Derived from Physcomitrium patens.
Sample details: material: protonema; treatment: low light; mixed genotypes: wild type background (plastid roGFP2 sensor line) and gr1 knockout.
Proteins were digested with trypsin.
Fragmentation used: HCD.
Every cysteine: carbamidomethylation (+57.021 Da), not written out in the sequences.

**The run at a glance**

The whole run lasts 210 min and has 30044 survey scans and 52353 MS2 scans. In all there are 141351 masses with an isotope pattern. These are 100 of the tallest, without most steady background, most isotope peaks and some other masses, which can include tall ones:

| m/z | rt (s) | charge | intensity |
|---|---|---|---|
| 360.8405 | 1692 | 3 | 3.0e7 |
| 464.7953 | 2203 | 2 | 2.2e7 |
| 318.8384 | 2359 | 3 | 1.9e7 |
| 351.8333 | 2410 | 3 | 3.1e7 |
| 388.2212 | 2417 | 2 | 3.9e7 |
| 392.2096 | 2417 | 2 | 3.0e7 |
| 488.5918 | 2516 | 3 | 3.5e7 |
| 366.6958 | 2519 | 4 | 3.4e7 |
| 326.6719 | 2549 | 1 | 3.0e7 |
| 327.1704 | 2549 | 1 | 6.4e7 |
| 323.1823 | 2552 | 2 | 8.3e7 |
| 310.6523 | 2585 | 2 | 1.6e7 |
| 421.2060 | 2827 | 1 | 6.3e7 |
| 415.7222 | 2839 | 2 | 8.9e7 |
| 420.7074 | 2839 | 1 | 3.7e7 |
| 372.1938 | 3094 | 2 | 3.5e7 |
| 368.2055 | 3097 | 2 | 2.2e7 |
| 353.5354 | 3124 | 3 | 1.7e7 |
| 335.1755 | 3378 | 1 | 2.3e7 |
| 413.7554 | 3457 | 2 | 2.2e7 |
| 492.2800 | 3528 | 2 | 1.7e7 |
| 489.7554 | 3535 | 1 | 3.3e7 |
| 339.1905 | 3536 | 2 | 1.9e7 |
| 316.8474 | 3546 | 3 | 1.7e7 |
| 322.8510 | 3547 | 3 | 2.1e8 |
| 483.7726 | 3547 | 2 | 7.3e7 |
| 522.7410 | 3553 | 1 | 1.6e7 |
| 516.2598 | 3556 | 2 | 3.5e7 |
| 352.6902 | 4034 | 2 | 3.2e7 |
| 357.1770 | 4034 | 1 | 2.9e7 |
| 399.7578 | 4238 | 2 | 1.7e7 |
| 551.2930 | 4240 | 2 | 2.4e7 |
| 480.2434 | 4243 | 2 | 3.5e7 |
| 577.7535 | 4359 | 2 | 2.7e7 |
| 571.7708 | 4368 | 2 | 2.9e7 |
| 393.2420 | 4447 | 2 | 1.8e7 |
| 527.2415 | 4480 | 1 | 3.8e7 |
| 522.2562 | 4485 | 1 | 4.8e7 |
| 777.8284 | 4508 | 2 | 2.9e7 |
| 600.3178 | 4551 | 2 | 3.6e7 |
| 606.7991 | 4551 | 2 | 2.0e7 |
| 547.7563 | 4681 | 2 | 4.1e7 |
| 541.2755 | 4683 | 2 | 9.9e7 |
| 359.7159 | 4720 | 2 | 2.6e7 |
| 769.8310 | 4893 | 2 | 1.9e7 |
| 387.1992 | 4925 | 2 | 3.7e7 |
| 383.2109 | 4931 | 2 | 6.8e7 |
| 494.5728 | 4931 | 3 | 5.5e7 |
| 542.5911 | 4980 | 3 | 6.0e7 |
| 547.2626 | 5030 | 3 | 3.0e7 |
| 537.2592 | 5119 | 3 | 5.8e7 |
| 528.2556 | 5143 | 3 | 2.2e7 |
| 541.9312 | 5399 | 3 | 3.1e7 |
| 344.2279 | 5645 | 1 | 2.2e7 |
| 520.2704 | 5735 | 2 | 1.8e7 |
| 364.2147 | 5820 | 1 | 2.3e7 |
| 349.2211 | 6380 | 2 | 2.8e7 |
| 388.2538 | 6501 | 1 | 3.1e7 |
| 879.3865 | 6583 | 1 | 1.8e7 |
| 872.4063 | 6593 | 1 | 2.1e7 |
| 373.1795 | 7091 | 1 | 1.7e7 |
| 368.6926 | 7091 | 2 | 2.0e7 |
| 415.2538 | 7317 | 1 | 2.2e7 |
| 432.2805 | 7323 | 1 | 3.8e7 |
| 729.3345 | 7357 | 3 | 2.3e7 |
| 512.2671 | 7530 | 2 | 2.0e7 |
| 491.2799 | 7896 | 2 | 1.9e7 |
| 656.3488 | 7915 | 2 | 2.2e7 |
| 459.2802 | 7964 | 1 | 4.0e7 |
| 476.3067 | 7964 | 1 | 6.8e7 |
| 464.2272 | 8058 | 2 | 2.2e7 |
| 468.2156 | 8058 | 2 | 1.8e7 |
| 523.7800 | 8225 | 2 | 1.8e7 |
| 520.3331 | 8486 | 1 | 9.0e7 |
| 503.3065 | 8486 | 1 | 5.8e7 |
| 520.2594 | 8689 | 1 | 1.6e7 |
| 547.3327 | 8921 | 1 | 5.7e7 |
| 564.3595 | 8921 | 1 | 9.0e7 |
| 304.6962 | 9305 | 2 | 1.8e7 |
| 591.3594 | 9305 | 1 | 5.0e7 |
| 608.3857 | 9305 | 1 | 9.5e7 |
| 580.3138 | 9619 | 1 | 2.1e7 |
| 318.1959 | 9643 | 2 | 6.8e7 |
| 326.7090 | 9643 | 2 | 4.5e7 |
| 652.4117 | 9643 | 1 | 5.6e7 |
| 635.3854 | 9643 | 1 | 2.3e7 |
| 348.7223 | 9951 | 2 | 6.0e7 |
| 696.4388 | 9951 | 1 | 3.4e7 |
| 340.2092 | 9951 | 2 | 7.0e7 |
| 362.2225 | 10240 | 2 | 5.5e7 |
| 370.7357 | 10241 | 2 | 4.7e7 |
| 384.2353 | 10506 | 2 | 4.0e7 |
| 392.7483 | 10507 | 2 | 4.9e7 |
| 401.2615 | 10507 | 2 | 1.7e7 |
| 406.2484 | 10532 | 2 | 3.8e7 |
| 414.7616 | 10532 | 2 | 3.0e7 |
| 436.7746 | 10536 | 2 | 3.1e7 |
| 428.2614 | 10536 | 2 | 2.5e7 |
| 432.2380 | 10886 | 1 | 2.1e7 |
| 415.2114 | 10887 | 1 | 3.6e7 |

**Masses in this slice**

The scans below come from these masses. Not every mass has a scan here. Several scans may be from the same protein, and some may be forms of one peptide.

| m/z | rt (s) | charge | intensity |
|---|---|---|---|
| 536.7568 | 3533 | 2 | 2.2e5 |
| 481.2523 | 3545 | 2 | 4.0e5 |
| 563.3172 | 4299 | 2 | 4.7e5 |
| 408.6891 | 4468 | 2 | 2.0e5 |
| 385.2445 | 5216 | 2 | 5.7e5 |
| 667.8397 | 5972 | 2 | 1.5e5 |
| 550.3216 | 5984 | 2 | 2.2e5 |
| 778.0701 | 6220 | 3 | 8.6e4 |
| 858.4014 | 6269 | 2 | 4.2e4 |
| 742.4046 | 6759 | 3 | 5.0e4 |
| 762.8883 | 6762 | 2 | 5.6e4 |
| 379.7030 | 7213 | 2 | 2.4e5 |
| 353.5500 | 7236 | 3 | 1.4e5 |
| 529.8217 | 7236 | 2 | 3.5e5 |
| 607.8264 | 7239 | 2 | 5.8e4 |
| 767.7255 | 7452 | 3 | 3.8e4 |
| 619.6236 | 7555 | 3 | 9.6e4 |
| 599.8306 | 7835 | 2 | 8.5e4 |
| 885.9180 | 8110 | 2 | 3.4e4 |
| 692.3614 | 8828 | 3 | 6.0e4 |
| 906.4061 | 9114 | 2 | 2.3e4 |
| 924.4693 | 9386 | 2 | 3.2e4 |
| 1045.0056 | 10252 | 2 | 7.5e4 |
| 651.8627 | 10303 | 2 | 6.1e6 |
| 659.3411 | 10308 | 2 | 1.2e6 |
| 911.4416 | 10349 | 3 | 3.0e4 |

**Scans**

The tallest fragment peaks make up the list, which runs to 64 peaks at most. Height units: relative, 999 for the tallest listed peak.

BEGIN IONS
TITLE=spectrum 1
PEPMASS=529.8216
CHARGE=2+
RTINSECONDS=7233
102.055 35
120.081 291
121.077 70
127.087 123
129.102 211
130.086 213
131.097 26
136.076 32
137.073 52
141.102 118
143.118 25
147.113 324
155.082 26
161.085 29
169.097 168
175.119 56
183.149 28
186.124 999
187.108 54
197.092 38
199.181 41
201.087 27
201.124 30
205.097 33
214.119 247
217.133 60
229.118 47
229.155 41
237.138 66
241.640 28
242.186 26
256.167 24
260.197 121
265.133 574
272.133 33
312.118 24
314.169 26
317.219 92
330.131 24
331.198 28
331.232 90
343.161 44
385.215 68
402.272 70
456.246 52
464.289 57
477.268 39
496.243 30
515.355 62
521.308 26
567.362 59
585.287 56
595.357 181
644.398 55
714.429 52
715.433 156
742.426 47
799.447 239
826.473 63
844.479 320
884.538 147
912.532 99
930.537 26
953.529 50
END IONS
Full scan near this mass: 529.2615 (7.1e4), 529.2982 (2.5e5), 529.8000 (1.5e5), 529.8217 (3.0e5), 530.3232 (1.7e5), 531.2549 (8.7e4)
Fragment annotation:
ion	m/z
y1+	147.113
immonium F	120.081
b7+	799.447
y1-NH3+	130.086
y1-H2O+	129.102
b5+	595.357
a8+	884.538
y2+	260.197
b8+	912.532
y3+	317.219
a5+	567.362
y4+	464.289
a6+	714.429
b6+	742.426
b2+	272.133
b4++	241.640
y2-H2O+	242.186
parent-NH3++	521.308
Assignment: RDIPIFGLK (99%)
Source protein: Uncharacterized protein (LOC112282972, A0A2K1KIV3)

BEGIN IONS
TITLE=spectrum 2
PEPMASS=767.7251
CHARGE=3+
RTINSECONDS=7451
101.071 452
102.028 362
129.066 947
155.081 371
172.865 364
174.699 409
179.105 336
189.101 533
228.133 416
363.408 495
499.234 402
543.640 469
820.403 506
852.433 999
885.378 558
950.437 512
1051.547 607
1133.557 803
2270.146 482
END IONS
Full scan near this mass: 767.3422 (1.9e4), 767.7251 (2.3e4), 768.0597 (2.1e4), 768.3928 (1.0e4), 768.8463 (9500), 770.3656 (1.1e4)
Fragment annotation:
ion	m/z
y15++	852.433
b2+	129.066
y10+	1133.557
y21++	1051.547
y7+	820.403
a2+	101.071
GAV internal	228.133
b8+	499.234
Assignment: AGAGGGGAVTLQEVALETGEEKEK (90%)
Source protein: RanBD1 domain-containing protein (LOC112279319, A0A7I4DFD1)

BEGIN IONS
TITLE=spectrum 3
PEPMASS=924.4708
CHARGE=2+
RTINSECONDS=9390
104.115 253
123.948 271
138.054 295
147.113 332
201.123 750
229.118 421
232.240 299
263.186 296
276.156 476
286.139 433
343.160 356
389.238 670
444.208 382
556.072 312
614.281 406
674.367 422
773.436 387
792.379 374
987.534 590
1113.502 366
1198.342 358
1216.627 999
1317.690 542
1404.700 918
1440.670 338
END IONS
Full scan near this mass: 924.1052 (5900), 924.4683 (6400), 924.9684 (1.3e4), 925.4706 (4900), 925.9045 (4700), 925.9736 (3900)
Fragment annotation:
ion	m/z
y11+	1216.627
y13+	1404.700
a2+	201.123
y3+	389.238
y9+	987.534
y12+	1317.690
y2+	276.156
b3+	286.139
y6+	674.367
b2+	229.118
b7-H2O+	614.281
y7+	773.436
b5+	444.208
b4+	343.160
y1+	147.113
Assignment: DLGGTSTTQDVVDAVIEK (99%)
Source protein: Isopropylmalate dehydrogenase-like domain-containing protein (LOC112286085, A0A2K1K7V9)

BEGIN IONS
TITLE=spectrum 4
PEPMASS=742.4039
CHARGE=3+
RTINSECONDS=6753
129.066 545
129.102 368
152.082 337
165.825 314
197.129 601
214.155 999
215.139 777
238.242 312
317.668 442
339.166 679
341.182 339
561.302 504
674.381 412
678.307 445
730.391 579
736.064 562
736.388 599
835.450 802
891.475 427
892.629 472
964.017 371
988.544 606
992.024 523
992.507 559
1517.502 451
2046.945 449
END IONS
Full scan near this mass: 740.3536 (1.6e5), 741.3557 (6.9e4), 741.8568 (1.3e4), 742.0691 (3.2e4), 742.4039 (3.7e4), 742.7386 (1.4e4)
Fragment annotation:
ion	m/z
a2+	214.155
y17++	835.450
b4-NH3+	339.166
y11+	988.544
parent-NH3+++	736.388
y15++	730.391
parent-H2O+++	736.064
GA internal	129.066
y21++	992.024
y6+	561.302
y7+	674.381
y1-H2O+	129.102
Assignment: QLGGAQPIVDKEGSGIISAGQAK isolated at M+1 (90%)
Source protein: Membrane insertase YidC/Oxa/ALB C-terminal domain-containing protein (LOC112280136, A0A2K1KX22)

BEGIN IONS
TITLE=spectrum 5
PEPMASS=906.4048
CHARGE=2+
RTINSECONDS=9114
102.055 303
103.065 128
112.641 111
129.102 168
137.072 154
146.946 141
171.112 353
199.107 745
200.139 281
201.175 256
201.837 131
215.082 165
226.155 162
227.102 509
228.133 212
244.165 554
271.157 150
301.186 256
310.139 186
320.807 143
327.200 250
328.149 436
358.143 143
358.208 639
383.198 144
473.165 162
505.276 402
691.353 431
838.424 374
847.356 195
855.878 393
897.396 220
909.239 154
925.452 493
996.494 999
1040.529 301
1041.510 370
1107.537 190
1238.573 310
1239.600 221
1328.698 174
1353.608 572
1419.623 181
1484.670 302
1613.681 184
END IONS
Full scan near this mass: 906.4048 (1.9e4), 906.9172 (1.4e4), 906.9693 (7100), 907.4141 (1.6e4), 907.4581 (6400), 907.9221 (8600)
Fragment annotation:
ion	m/z
y9+	996.494
b2+	199.107
y4+	358.208
y12+	1353.608
y2+	244.165
PE internal	227.102
y8+	925.452
b3+	328.149
y6+	691.353
y5+	505.276
y15++	855.878
y7+	838.424
a2+	171.112
immonium E	102.055
y13+	1484.670
y3+	301.186
parent-H2O++	897.396
y15-NH3++	847.356
y10-NH3+	1107.537
b3-H2O+	310.139
y14+	1613.681
y1-H2O+	129.102
PEMD internal	473.165
y2-H2O+	226.155
PEM internal	358.143
Assignment: TPEMDNQASFWFGGPK (99%)
Source protein: Phosphatidic acid phosphatase type 2/haloperoxidase domain-containing protein (LOC112283674, A9TAS6)

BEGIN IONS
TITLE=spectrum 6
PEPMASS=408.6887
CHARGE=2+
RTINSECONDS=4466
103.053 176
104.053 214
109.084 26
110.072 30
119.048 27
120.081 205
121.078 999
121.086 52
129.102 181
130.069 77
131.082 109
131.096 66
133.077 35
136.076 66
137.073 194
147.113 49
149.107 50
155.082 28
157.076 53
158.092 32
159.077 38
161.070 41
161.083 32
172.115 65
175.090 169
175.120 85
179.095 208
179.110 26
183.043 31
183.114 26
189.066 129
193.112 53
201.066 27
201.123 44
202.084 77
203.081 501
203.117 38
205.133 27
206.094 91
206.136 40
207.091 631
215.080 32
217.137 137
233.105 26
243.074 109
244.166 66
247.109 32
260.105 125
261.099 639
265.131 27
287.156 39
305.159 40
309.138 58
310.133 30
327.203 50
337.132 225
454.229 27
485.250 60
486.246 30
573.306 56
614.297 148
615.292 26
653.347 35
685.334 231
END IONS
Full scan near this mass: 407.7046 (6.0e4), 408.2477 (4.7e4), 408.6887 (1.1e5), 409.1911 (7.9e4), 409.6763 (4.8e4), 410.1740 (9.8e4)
Fragment annotation:
ion	m/z
b2+	203.081
y6+	685.334
immonium M	104.053
y1-H2O+	129.102
a2+	175.090
y5+	614.297
y4+	485.250
y1+	147.113
immonium H	110.072
Assignment: MAESHNK (55%); another sequence or form (45%)
Source protein: Uncharacterized protein (PHYPA_024731, A0A2K1IU37), if the peptide is right

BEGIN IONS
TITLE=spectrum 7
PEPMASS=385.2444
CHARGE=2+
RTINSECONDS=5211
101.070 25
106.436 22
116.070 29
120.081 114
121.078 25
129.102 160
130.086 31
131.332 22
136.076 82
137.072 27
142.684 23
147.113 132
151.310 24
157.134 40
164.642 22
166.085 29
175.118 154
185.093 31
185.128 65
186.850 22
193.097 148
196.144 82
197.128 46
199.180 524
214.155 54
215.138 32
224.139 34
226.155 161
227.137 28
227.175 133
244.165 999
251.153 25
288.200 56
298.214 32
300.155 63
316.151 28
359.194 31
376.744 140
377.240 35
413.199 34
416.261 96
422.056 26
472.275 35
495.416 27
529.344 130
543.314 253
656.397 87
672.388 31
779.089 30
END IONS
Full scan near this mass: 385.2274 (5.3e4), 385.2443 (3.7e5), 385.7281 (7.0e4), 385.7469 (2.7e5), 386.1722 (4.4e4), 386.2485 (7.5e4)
Fragment annotation:
ion	m/z
y2+	244.165
a2+	199.180
y5+	543.314
y2-H2O+	226.155
y1-H2O+	129.102
b2+	227.175
y1+	147.113
y6+	656.397
IA internal	185.128
ALD internal	300.155
IA-CO internal	157.134
y4+	472.275
b3+	298.214
y1-NH3+	130.086
y3+	359.194
y2-NH3+	227.137
Assignment: LIALDPK (99%)
Source protein: Thylakoid membrane protein slr0575 (LOC112281740, A0A2K1KM28)

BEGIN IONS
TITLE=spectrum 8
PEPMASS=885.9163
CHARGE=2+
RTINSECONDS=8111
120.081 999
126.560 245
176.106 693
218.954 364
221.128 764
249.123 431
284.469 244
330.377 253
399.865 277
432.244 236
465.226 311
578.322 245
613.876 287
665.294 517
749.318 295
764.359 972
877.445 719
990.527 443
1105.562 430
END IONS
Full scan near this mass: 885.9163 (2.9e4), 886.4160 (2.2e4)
Fragment annotation:
ion	m/z
immonium F	120.081
y6+	764.359
a2+	221.128
y7+	877.445
y5+	665.294
y8+	990.527
b2+	249.123
y9+	1105.562
Assignment: FTGGDTSDLLVDEM[+15.9949]VR (90%)
Source protein: PPIase cyclophilin-type domain-containing protein (LOC112293731, A0A2K1J9Z3)

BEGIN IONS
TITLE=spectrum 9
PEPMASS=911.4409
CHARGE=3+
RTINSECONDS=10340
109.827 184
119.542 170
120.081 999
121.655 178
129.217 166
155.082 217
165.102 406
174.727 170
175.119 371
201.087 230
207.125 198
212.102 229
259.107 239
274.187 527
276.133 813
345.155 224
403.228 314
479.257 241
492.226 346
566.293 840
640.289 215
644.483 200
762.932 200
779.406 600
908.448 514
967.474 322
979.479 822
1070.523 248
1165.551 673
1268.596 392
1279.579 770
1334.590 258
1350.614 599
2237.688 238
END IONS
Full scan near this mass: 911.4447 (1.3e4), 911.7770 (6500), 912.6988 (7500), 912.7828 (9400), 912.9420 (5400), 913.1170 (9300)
Fragment annotation:
ion	m/z
immonium F	120.081
y4+	566.293
y8+	979.479
b2+	276.133
y11+	1279.579
y10+	1165.551
y6+	779.406
y12+	1350.614
y2+	274.187
y7+	908.448
b12+	1268.596
y1+	175.119
b4-H2O+	492.226
b9+	967.474
y3+	403.228
b2-NH3+	259.107
AE internal	201.087
GPG internal	212.102
b3-H2O+	345.155
GP internal	155.082
y11++	640.289
Assignment: FQSFFGPGVTAEIANGEAENVYEVR isolated at M+1 (99%)
Source protein: Thylakoid membrane protein slr0575 (LOC112281740, A0A2K1KM28)

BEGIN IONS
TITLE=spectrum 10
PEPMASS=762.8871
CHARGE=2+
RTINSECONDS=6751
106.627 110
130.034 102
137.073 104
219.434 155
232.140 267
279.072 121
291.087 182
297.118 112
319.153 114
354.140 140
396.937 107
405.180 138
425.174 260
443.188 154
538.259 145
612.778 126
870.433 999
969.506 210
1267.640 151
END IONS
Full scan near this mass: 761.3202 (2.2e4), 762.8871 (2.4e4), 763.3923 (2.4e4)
Fragment annotation:
ion	m/z
y8+	870.433
y2+	232.140
b5-H2O+	425.174
y9+	969.506
b5+	443.188
y13+	1267.640
b6-H2O+	538.259
b4-H2O+	354.140
b3-H2O+	297.118
Assignment: EQGGAIVPISPEDGR (90%)
Source protein: Pyruvate kinase (LOC112289845, A9TCR0)

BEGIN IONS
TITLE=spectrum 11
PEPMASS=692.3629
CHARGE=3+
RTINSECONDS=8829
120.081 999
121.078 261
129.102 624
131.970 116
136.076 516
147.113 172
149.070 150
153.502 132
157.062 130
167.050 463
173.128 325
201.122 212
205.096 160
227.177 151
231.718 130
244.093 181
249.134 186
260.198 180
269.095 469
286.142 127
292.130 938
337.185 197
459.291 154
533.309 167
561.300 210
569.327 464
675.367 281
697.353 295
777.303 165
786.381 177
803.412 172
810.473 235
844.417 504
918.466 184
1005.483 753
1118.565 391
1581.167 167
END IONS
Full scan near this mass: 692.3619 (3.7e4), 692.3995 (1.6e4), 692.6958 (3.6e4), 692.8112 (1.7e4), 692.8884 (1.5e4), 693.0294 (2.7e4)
Fragment annotation:
ion	m/z
immonium F	120.081
y10+	1005.483
y1-H2O+	129.102
b7+	844.417
y11+	1118.565
b6+	697.353
y7+	675.367
a2+	201.122
y9+	918.466
y2+	260.198
y8+	803.412
y1+	147.113
y5+	459.291
Assignment: DLKPENFLLSDQSEGAALK (99%)
Source protein: non-specific serine/threonine protein kinase (CPK11, A7X9N1)

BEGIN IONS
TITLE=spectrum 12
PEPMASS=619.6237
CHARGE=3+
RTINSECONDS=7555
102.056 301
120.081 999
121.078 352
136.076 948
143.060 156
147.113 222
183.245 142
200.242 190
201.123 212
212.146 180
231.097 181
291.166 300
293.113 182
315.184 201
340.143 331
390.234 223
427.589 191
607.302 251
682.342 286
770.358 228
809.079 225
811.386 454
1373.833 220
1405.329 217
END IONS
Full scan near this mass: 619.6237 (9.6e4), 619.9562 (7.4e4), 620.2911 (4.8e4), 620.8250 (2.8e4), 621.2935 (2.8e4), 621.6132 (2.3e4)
Fragment annotation:
ion	m/z
immonium F	120.081
immonium Y	136.076
y7+	811.386
b3+	340.143
immonium E	102.056
y3+	291.166
y6+	682.342
b6+	607.302
b7+	770.358
y4+	390.234
y1+	147.113
EY internal	293.113
Assignment: AMHAPVYFEEYEVSGK (99%)
Source protein: Isopropylmalate dehydrogenase-like domain-containing protein (LOC112286085, A0A2K1K7V9)

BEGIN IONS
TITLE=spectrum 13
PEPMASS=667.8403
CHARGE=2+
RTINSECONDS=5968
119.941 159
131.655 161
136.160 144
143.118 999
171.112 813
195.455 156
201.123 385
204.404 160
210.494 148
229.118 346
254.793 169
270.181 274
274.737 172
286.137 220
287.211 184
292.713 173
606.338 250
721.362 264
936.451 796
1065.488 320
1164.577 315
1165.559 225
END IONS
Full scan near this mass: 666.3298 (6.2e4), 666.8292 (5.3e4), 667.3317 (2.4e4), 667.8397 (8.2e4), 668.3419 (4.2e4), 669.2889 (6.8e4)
Fragment annotation:
ion	m/z
a2+	143.118
b2+	171.112
y8+	936.451
VE-CO internal	201.123
VE internal	229.118
y9+	1065.488
y10+	1164.577
b3+	270.181
y6+	721.362
y5+	606.338
DAV internal	286.137
Assignment: AVVENTDAVFNR (90%)
Source protein: Sucrose-phosphatase (LOC112275244, Q45FX0)

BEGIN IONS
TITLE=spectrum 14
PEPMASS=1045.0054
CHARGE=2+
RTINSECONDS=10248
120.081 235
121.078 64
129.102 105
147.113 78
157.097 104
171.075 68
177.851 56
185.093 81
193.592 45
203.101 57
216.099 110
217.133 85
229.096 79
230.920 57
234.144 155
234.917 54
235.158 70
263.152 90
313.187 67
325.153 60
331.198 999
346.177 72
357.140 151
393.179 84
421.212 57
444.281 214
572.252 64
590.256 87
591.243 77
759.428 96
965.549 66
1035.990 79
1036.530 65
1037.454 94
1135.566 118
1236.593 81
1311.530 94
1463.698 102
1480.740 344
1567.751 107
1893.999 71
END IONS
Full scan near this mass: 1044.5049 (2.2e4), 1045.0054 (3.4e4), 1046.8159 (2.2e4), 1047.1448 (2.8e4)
Fragment annotation:
ion	m/z
y3+	331.198
y14+	1480.740
immonium F	120.081
y4+	444.281
y2+	234.144
b4-NH3+	357.140
y11+	1135.566
b2+	216.099
y15+	1567.751
y1-H2O+	129.102
SP-CO internal	157.097
y14-NH3+	1463.698
y7+	759.428
b6-H2O+	590.256
STGF internal	393.179
y12+	1236.593
SP internal	185.093
parent-NH3++	1035.990
y1+	147.113
b6-NH3+	591.243
PFT internal	346.177
y3-H2O+	313.187
Assignment: QSTGFSPFTGDGFSLDIPSK isolated at M+1 (99%)
Source protein: 23 kDa subunit of oxygen evolving system of photosystem II (LOC112278047, A9SBL7)

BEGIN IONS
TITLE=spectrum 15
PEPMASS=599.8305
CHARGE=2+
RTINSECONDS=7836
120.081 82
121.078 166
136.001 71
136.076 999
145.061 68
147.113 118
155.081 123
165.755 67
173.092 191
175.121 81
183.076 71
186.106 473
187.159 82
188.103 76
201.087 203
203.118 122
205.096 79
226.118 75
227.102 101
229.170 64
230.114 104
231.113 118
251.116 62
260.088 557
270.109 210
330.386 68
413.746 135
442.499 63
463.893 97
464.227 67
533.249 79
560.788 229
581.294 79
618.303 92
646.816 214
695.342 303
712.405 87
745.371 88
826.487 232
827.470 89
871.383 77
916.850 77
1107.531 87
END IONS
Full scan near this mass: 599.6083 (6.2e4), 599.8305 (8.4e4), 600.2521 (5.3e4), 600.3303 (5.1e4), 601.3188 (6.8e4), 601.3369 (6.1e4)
Fragment annotation:
ion	m/z
b3+	260.088
b7+	695.342
y7+	826.487
y7++	413.746
y1+	147.113
y6-NH3+	712.405
b2+	145.061
Assignment: SGDLPQPIMLK (95%)
Source protein: Pyruvate kinase (LOC112289845, A9TCR0)

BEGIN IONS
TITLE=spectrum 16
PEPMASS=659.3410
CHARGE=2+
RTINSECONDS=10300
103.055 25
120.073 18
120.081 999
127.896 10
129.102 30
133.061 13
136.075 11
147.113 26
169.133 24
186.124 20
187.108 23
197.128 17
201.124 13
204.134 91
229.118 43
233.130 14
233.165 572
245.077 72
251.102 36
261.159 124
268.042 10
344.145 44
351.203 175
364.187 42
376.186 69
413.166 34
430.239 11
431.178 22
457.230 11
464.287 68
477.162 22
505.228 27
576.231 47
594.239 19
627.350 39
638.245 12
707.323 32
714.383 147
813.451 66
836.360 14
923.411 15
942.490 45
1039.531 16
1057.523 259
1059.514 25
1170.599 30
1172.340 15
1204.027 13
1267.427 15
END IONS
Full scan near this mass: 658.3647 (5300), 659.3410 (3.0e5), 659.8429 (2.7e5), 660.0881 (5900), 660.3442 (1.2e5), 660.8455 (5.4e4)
Fragment annotation:
ion	m/z
immonium F	120.081
a2+	233.165
y9+	1057.523
y3+	351.203
y6+	714.383
b2+	261.159
y2+	204.134
DE internal	245.077
b3+	376.186
y4+	464.287
y7+	813.451
y8+	942.490
DEV internal	344.145
LD internal	229.118
SYL internal	364.187
y5+	627.350
SY internal	251.102
y10+	1170.599
y1-H2O+	129.102
b4+	505.228
y1+	147.113
y2-NH3+	187.108
DEVS internal	431.178
y2-H2O+	186.124
LD-CO internal	201.124
immonium Y	136.075
LDEV internal	457.230
Assignment: FLDEVSYLFGK (99%)
Source protein: 23 kDa subunit of oxygen evolving system of photosystem II (LOC112278047, A9SBL7)

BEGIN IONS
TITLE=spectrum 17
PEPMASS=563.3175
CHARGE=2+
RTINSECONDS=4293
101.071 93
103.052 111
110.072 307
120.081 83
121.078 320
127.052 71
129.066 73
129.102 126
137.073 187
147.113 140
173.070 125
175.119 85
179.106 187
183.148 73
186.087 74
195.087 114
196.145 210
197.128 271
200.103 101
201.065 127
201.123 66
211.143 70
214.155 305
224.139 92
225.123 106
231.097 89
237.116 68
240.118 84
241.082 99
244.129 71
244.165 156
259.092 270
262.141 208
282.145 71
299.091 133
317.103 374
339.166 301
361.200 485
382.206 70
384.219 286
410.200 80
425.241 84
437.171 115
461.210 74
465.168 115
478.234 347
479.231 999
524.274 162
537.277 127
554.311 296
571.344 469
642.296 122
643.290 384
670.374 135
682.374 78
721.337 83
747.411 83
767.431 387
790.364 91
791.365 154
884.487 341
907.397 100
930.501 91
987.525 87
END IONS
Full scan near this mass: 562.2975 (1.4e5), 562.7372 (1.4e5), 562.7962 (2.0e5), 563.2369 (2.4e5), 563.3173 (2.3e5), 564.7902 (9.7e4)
Fragment annotation:
ion	m/z
y5+	571.344
y9+	884.487
a2+	214.155
b4-NH3+	339.166
parent-H2O++	554.311
y2+	262.141
y1+	147.113
b6-H2O+	537.277
y1-H2O+	129.102
b2-NH3+	225.123
a1+	101.071
b2-H2O+	224.139
PIVD internal	425.241
b8-H2O+	747.411
b5-NH3+	410.200
y6-NH3+	682.374
GGA internal	186.087
b3-NH3+	282.145
y2-H2O+	244.129
Assignment: QLGGAQPIVDK (90%)
Source protein: Membrane insertase YidC/Oxa/ALB C-terminal domain-containing protein (LOC112280136, A0A2K1KX22)

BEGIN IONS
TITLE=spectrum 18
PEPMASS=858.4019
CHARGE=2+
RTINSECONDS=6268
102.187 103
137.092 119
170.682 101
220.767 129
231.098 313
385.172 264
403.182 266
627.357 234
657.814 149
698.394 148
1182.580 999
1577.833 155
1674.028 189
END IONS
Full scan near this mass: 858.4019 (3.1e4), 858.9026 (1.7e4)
Fragment annotation:
ion	m/z
y11+	1182.580
b2+	231.098
b4+	403.182
b4-H2O+	385.172
y6+	627.357
y7+	698.394
Assignment: TEATMPEEEAPANLGR (90%)
Source protein: a variant or close relative of Pyruvate kinase (LOC112289845, A9TCR0)

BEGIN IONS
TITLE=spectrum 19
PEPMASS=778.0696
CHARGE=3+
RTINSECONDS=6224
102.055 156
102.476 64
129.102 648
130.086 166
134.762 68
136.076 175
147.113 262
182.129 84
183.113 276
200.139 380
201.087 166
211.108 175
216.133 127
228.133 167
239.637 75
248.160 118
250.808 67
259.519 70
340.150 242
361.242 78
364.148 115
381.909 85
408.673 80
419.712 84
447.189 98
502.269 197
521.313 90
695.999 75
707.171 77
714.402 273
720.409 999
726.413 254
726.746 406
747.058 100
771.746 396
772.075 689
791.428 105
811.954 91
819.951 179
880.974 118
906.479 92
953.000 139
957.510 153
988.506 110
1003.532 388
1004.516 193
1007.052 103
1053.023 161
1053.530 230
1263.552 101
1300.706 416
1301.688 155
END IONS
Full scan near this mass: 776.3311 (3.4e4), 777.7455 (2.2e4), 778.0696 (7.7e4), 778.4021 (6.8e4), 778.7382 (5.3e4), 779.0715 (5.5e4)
Fragment annotation:
ion	m/z
parent-H2O+++	772.075
y1-H2O+	129.102
y12+	1300.706
y9+	1003.532
a2+	200.139
y1+	147.113
b3-NH3+	340.150
y21++ 13C	1053.530
y9++	502.269
b2-NH3+	211.108
b2+	228.133
y1-NH3+	130.086
y21++	1053.023
immonium E	102.055
y19++	953.000
y2+	248.160
y17++	880.974
y20++	988.506
y8+	906.479
y3+	361.242
Assignment: QVEAGSSASSKPTVPDTEISITK (90%)
Source protein: Thylakoid membrane protein slr0575 (LOC112281740, A0A2K1KM28)

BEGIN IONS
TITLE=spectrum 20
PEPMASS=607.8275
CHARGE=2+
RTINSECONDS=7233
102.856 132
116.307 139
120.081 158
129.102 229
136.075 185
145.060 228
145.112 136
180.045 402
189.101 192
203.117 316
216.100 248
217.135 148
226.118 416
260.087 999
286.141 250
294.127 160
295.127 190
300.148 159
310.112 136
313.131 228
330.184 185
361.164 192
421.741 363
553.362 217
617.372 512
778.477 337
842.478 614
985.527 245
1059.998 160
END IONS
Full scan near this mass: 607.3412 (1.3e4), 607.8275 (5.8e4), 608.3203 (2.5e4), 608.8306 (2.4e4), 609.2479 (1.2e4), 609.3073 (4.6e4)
Relative to scan 15, this peptide measures about 15.99 Da heavier. The peaks in common include scan 15's b2+ and b3+. Moved by the same mass, divided by the ion's charge: that scan's y7+ to 842.478, y7++ to 421.741.
Fragment annotation:
ion	m/z
b3+	260.087
y7+	842.478
y5+	617.372
y7++	421.741
y7-CH4SO+	778.477
GDL internal	286.141
y1-H2O+	129.102
b2+	145.060
Assignment: SGDLPQPIM[+15.9949]LK (90%)
Source protein: Pyruvate kinase (LOC112289845, A9TCR0)

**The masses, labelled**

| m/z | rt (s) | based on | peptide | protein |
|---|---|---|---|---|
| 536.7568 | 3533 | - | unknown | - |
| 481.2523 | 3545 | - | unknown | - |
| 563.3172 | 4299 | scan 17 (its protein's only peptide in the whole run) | QLGGAQPIVDK | Membrane insertase YidC/Oxa/ALB C-terminal domain-containing protein (A0A2K1KX22) (rests on one peptide) |
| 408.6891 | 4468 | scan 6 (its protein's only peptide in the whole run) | MAESHNK (uncertain) | Uncharacterized protein (A0A2K1IU37), if the peptide is right (rests on one peptide) |
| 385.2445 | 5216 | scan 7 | LIALDPK | Thylakoid membrane protein slr0575 (A0A2K1KM28) |
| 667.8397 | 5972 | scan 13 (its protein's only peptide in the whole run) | AVVENTDAVFNR | Sucrose-phosphatase (Q45FX0) (rests on one peptide) |
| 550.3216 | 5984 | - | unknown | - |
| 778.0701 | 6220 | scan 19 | QVEAGSSASSKPTVPDTEISITK | Thylakoid membrane protein slr0575 (A0A2K1KM28) |
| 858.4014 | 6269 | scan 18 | TEATMPEEEAPANLGR | a variant or close relative of Pyruvate kinase (A9TCR0) |
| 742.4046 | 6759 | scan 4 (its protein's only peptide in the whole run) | QLGGAQPIVDKEGSGIISAGQAK isolated at M+1 | Membrane insertase YidC/Oxa/ALB C-terminal domain-containing protein (A0A2K1KX22) (rests on one peptide) |
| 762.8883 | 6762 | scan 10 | EQGGAIVPISPEDGR | Pyruvate kinase (A9TCR0) |
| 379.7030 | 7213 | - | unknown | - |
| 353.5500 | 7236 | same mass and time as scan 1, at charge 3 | RDIPIFGLK | Uncharacterized protein (A0A2K1KIV3) |
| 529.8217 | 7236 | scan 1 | RDIPIFGLK | Uncharacterized protein (A0A2K1KIV3) |
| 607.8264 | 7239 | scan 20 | SGDLPQPIM[+15.9949]LK | Pyruvate kinase (A9TCR0) |
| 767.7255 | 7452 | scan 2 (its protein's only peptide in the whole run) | AGAGGGGAVTLQEVALETGEEKEK | RanBD1 domain-containing protein (A0A7I4DFD1) (rests on one peptide) |
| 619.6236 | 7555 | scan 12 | AMHAPVYFEEYEVSGK | Isopropylmalate dehydrogenase-like domain-containing protein (A0A2K1K7V9) |
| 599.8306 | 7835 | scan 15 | SGDLPQPIMLK | Pyruvate kinase (A9TCR0) |
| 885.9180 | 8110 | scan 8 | FTGGDTSDLLVDEM[+15.9949]VR | PPIase cyclophilin-type domain-containing protein (A0A2K1J9Z3) |
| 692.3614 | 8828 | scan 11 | DLKPENFLLSDQSEGAALK | CPK11 |
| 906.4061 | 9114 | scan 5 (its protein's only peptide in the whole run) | TPEMDNQASFWFGGPK | Phosphatidic acid phosphatase type 2/haloperoxidase domain-containing protein (A9TAS6) (rests on one peptide) |
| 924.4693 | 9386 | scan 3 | DLGGTSTTQDVVDAVIEK | Isopropylmalate dehydrogenase-like domain-containing protein (A0A2K1K7V9) |
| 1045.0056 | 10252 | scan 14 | QSTGFSPFTGDGFSLDIPSK isolated at M+1 | 23 kDa subunit of oxygen evolving system of photosystem II (A9SBL7) |
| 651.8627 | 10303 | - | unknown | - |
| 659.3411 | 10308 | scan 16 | FLDEVSYLFGK | 23 kDa subunit of oxygen evolving system of photosystem II (A9SBL7) |
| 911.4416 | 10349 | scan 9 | FQSFFGPGVTAEIANGEAENVYEVR isolated at M+1 | Thylakoid membrane protein slr0575 (A0A2K1KM28) |

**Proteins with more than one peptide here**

- Scans 3 and 12: 2 peptides of Isopropylmalate dehydrogenase-like domain-containing protein (LOC112286085, A0A2K1K7V9). These scans cover residues 61-76 and 347-364 of its 366 residues.
- Scans 4 and 17: 2 peptides of Membrane insertase YidC/Oxa/ALB C-terminal domain-containing protein (LOC112280136, A0A2K1KX22). These scans cover residues 374-396 of its 528 residues.
- Scans 7, 9 and 19: 3 peptides of Thylakoid membrane protein slr0575 (LOC112281740, A0A2K1KM28). These scans cover residues 55-77 and 231-262 of its 266 residues.
- Scans 10, 15, 18 and 20: 3 peptides of Pyruvate kinase (LOC112289845, A9TCR0) or of its close relatives.
- Scans 14 and 16: 2 peptides of 23 kDa subunit of oxygen evolving system of photosystem II (LOC112278047, A9SBL7). These scans cover residues 96-115 and 162-172 of its 268 residues.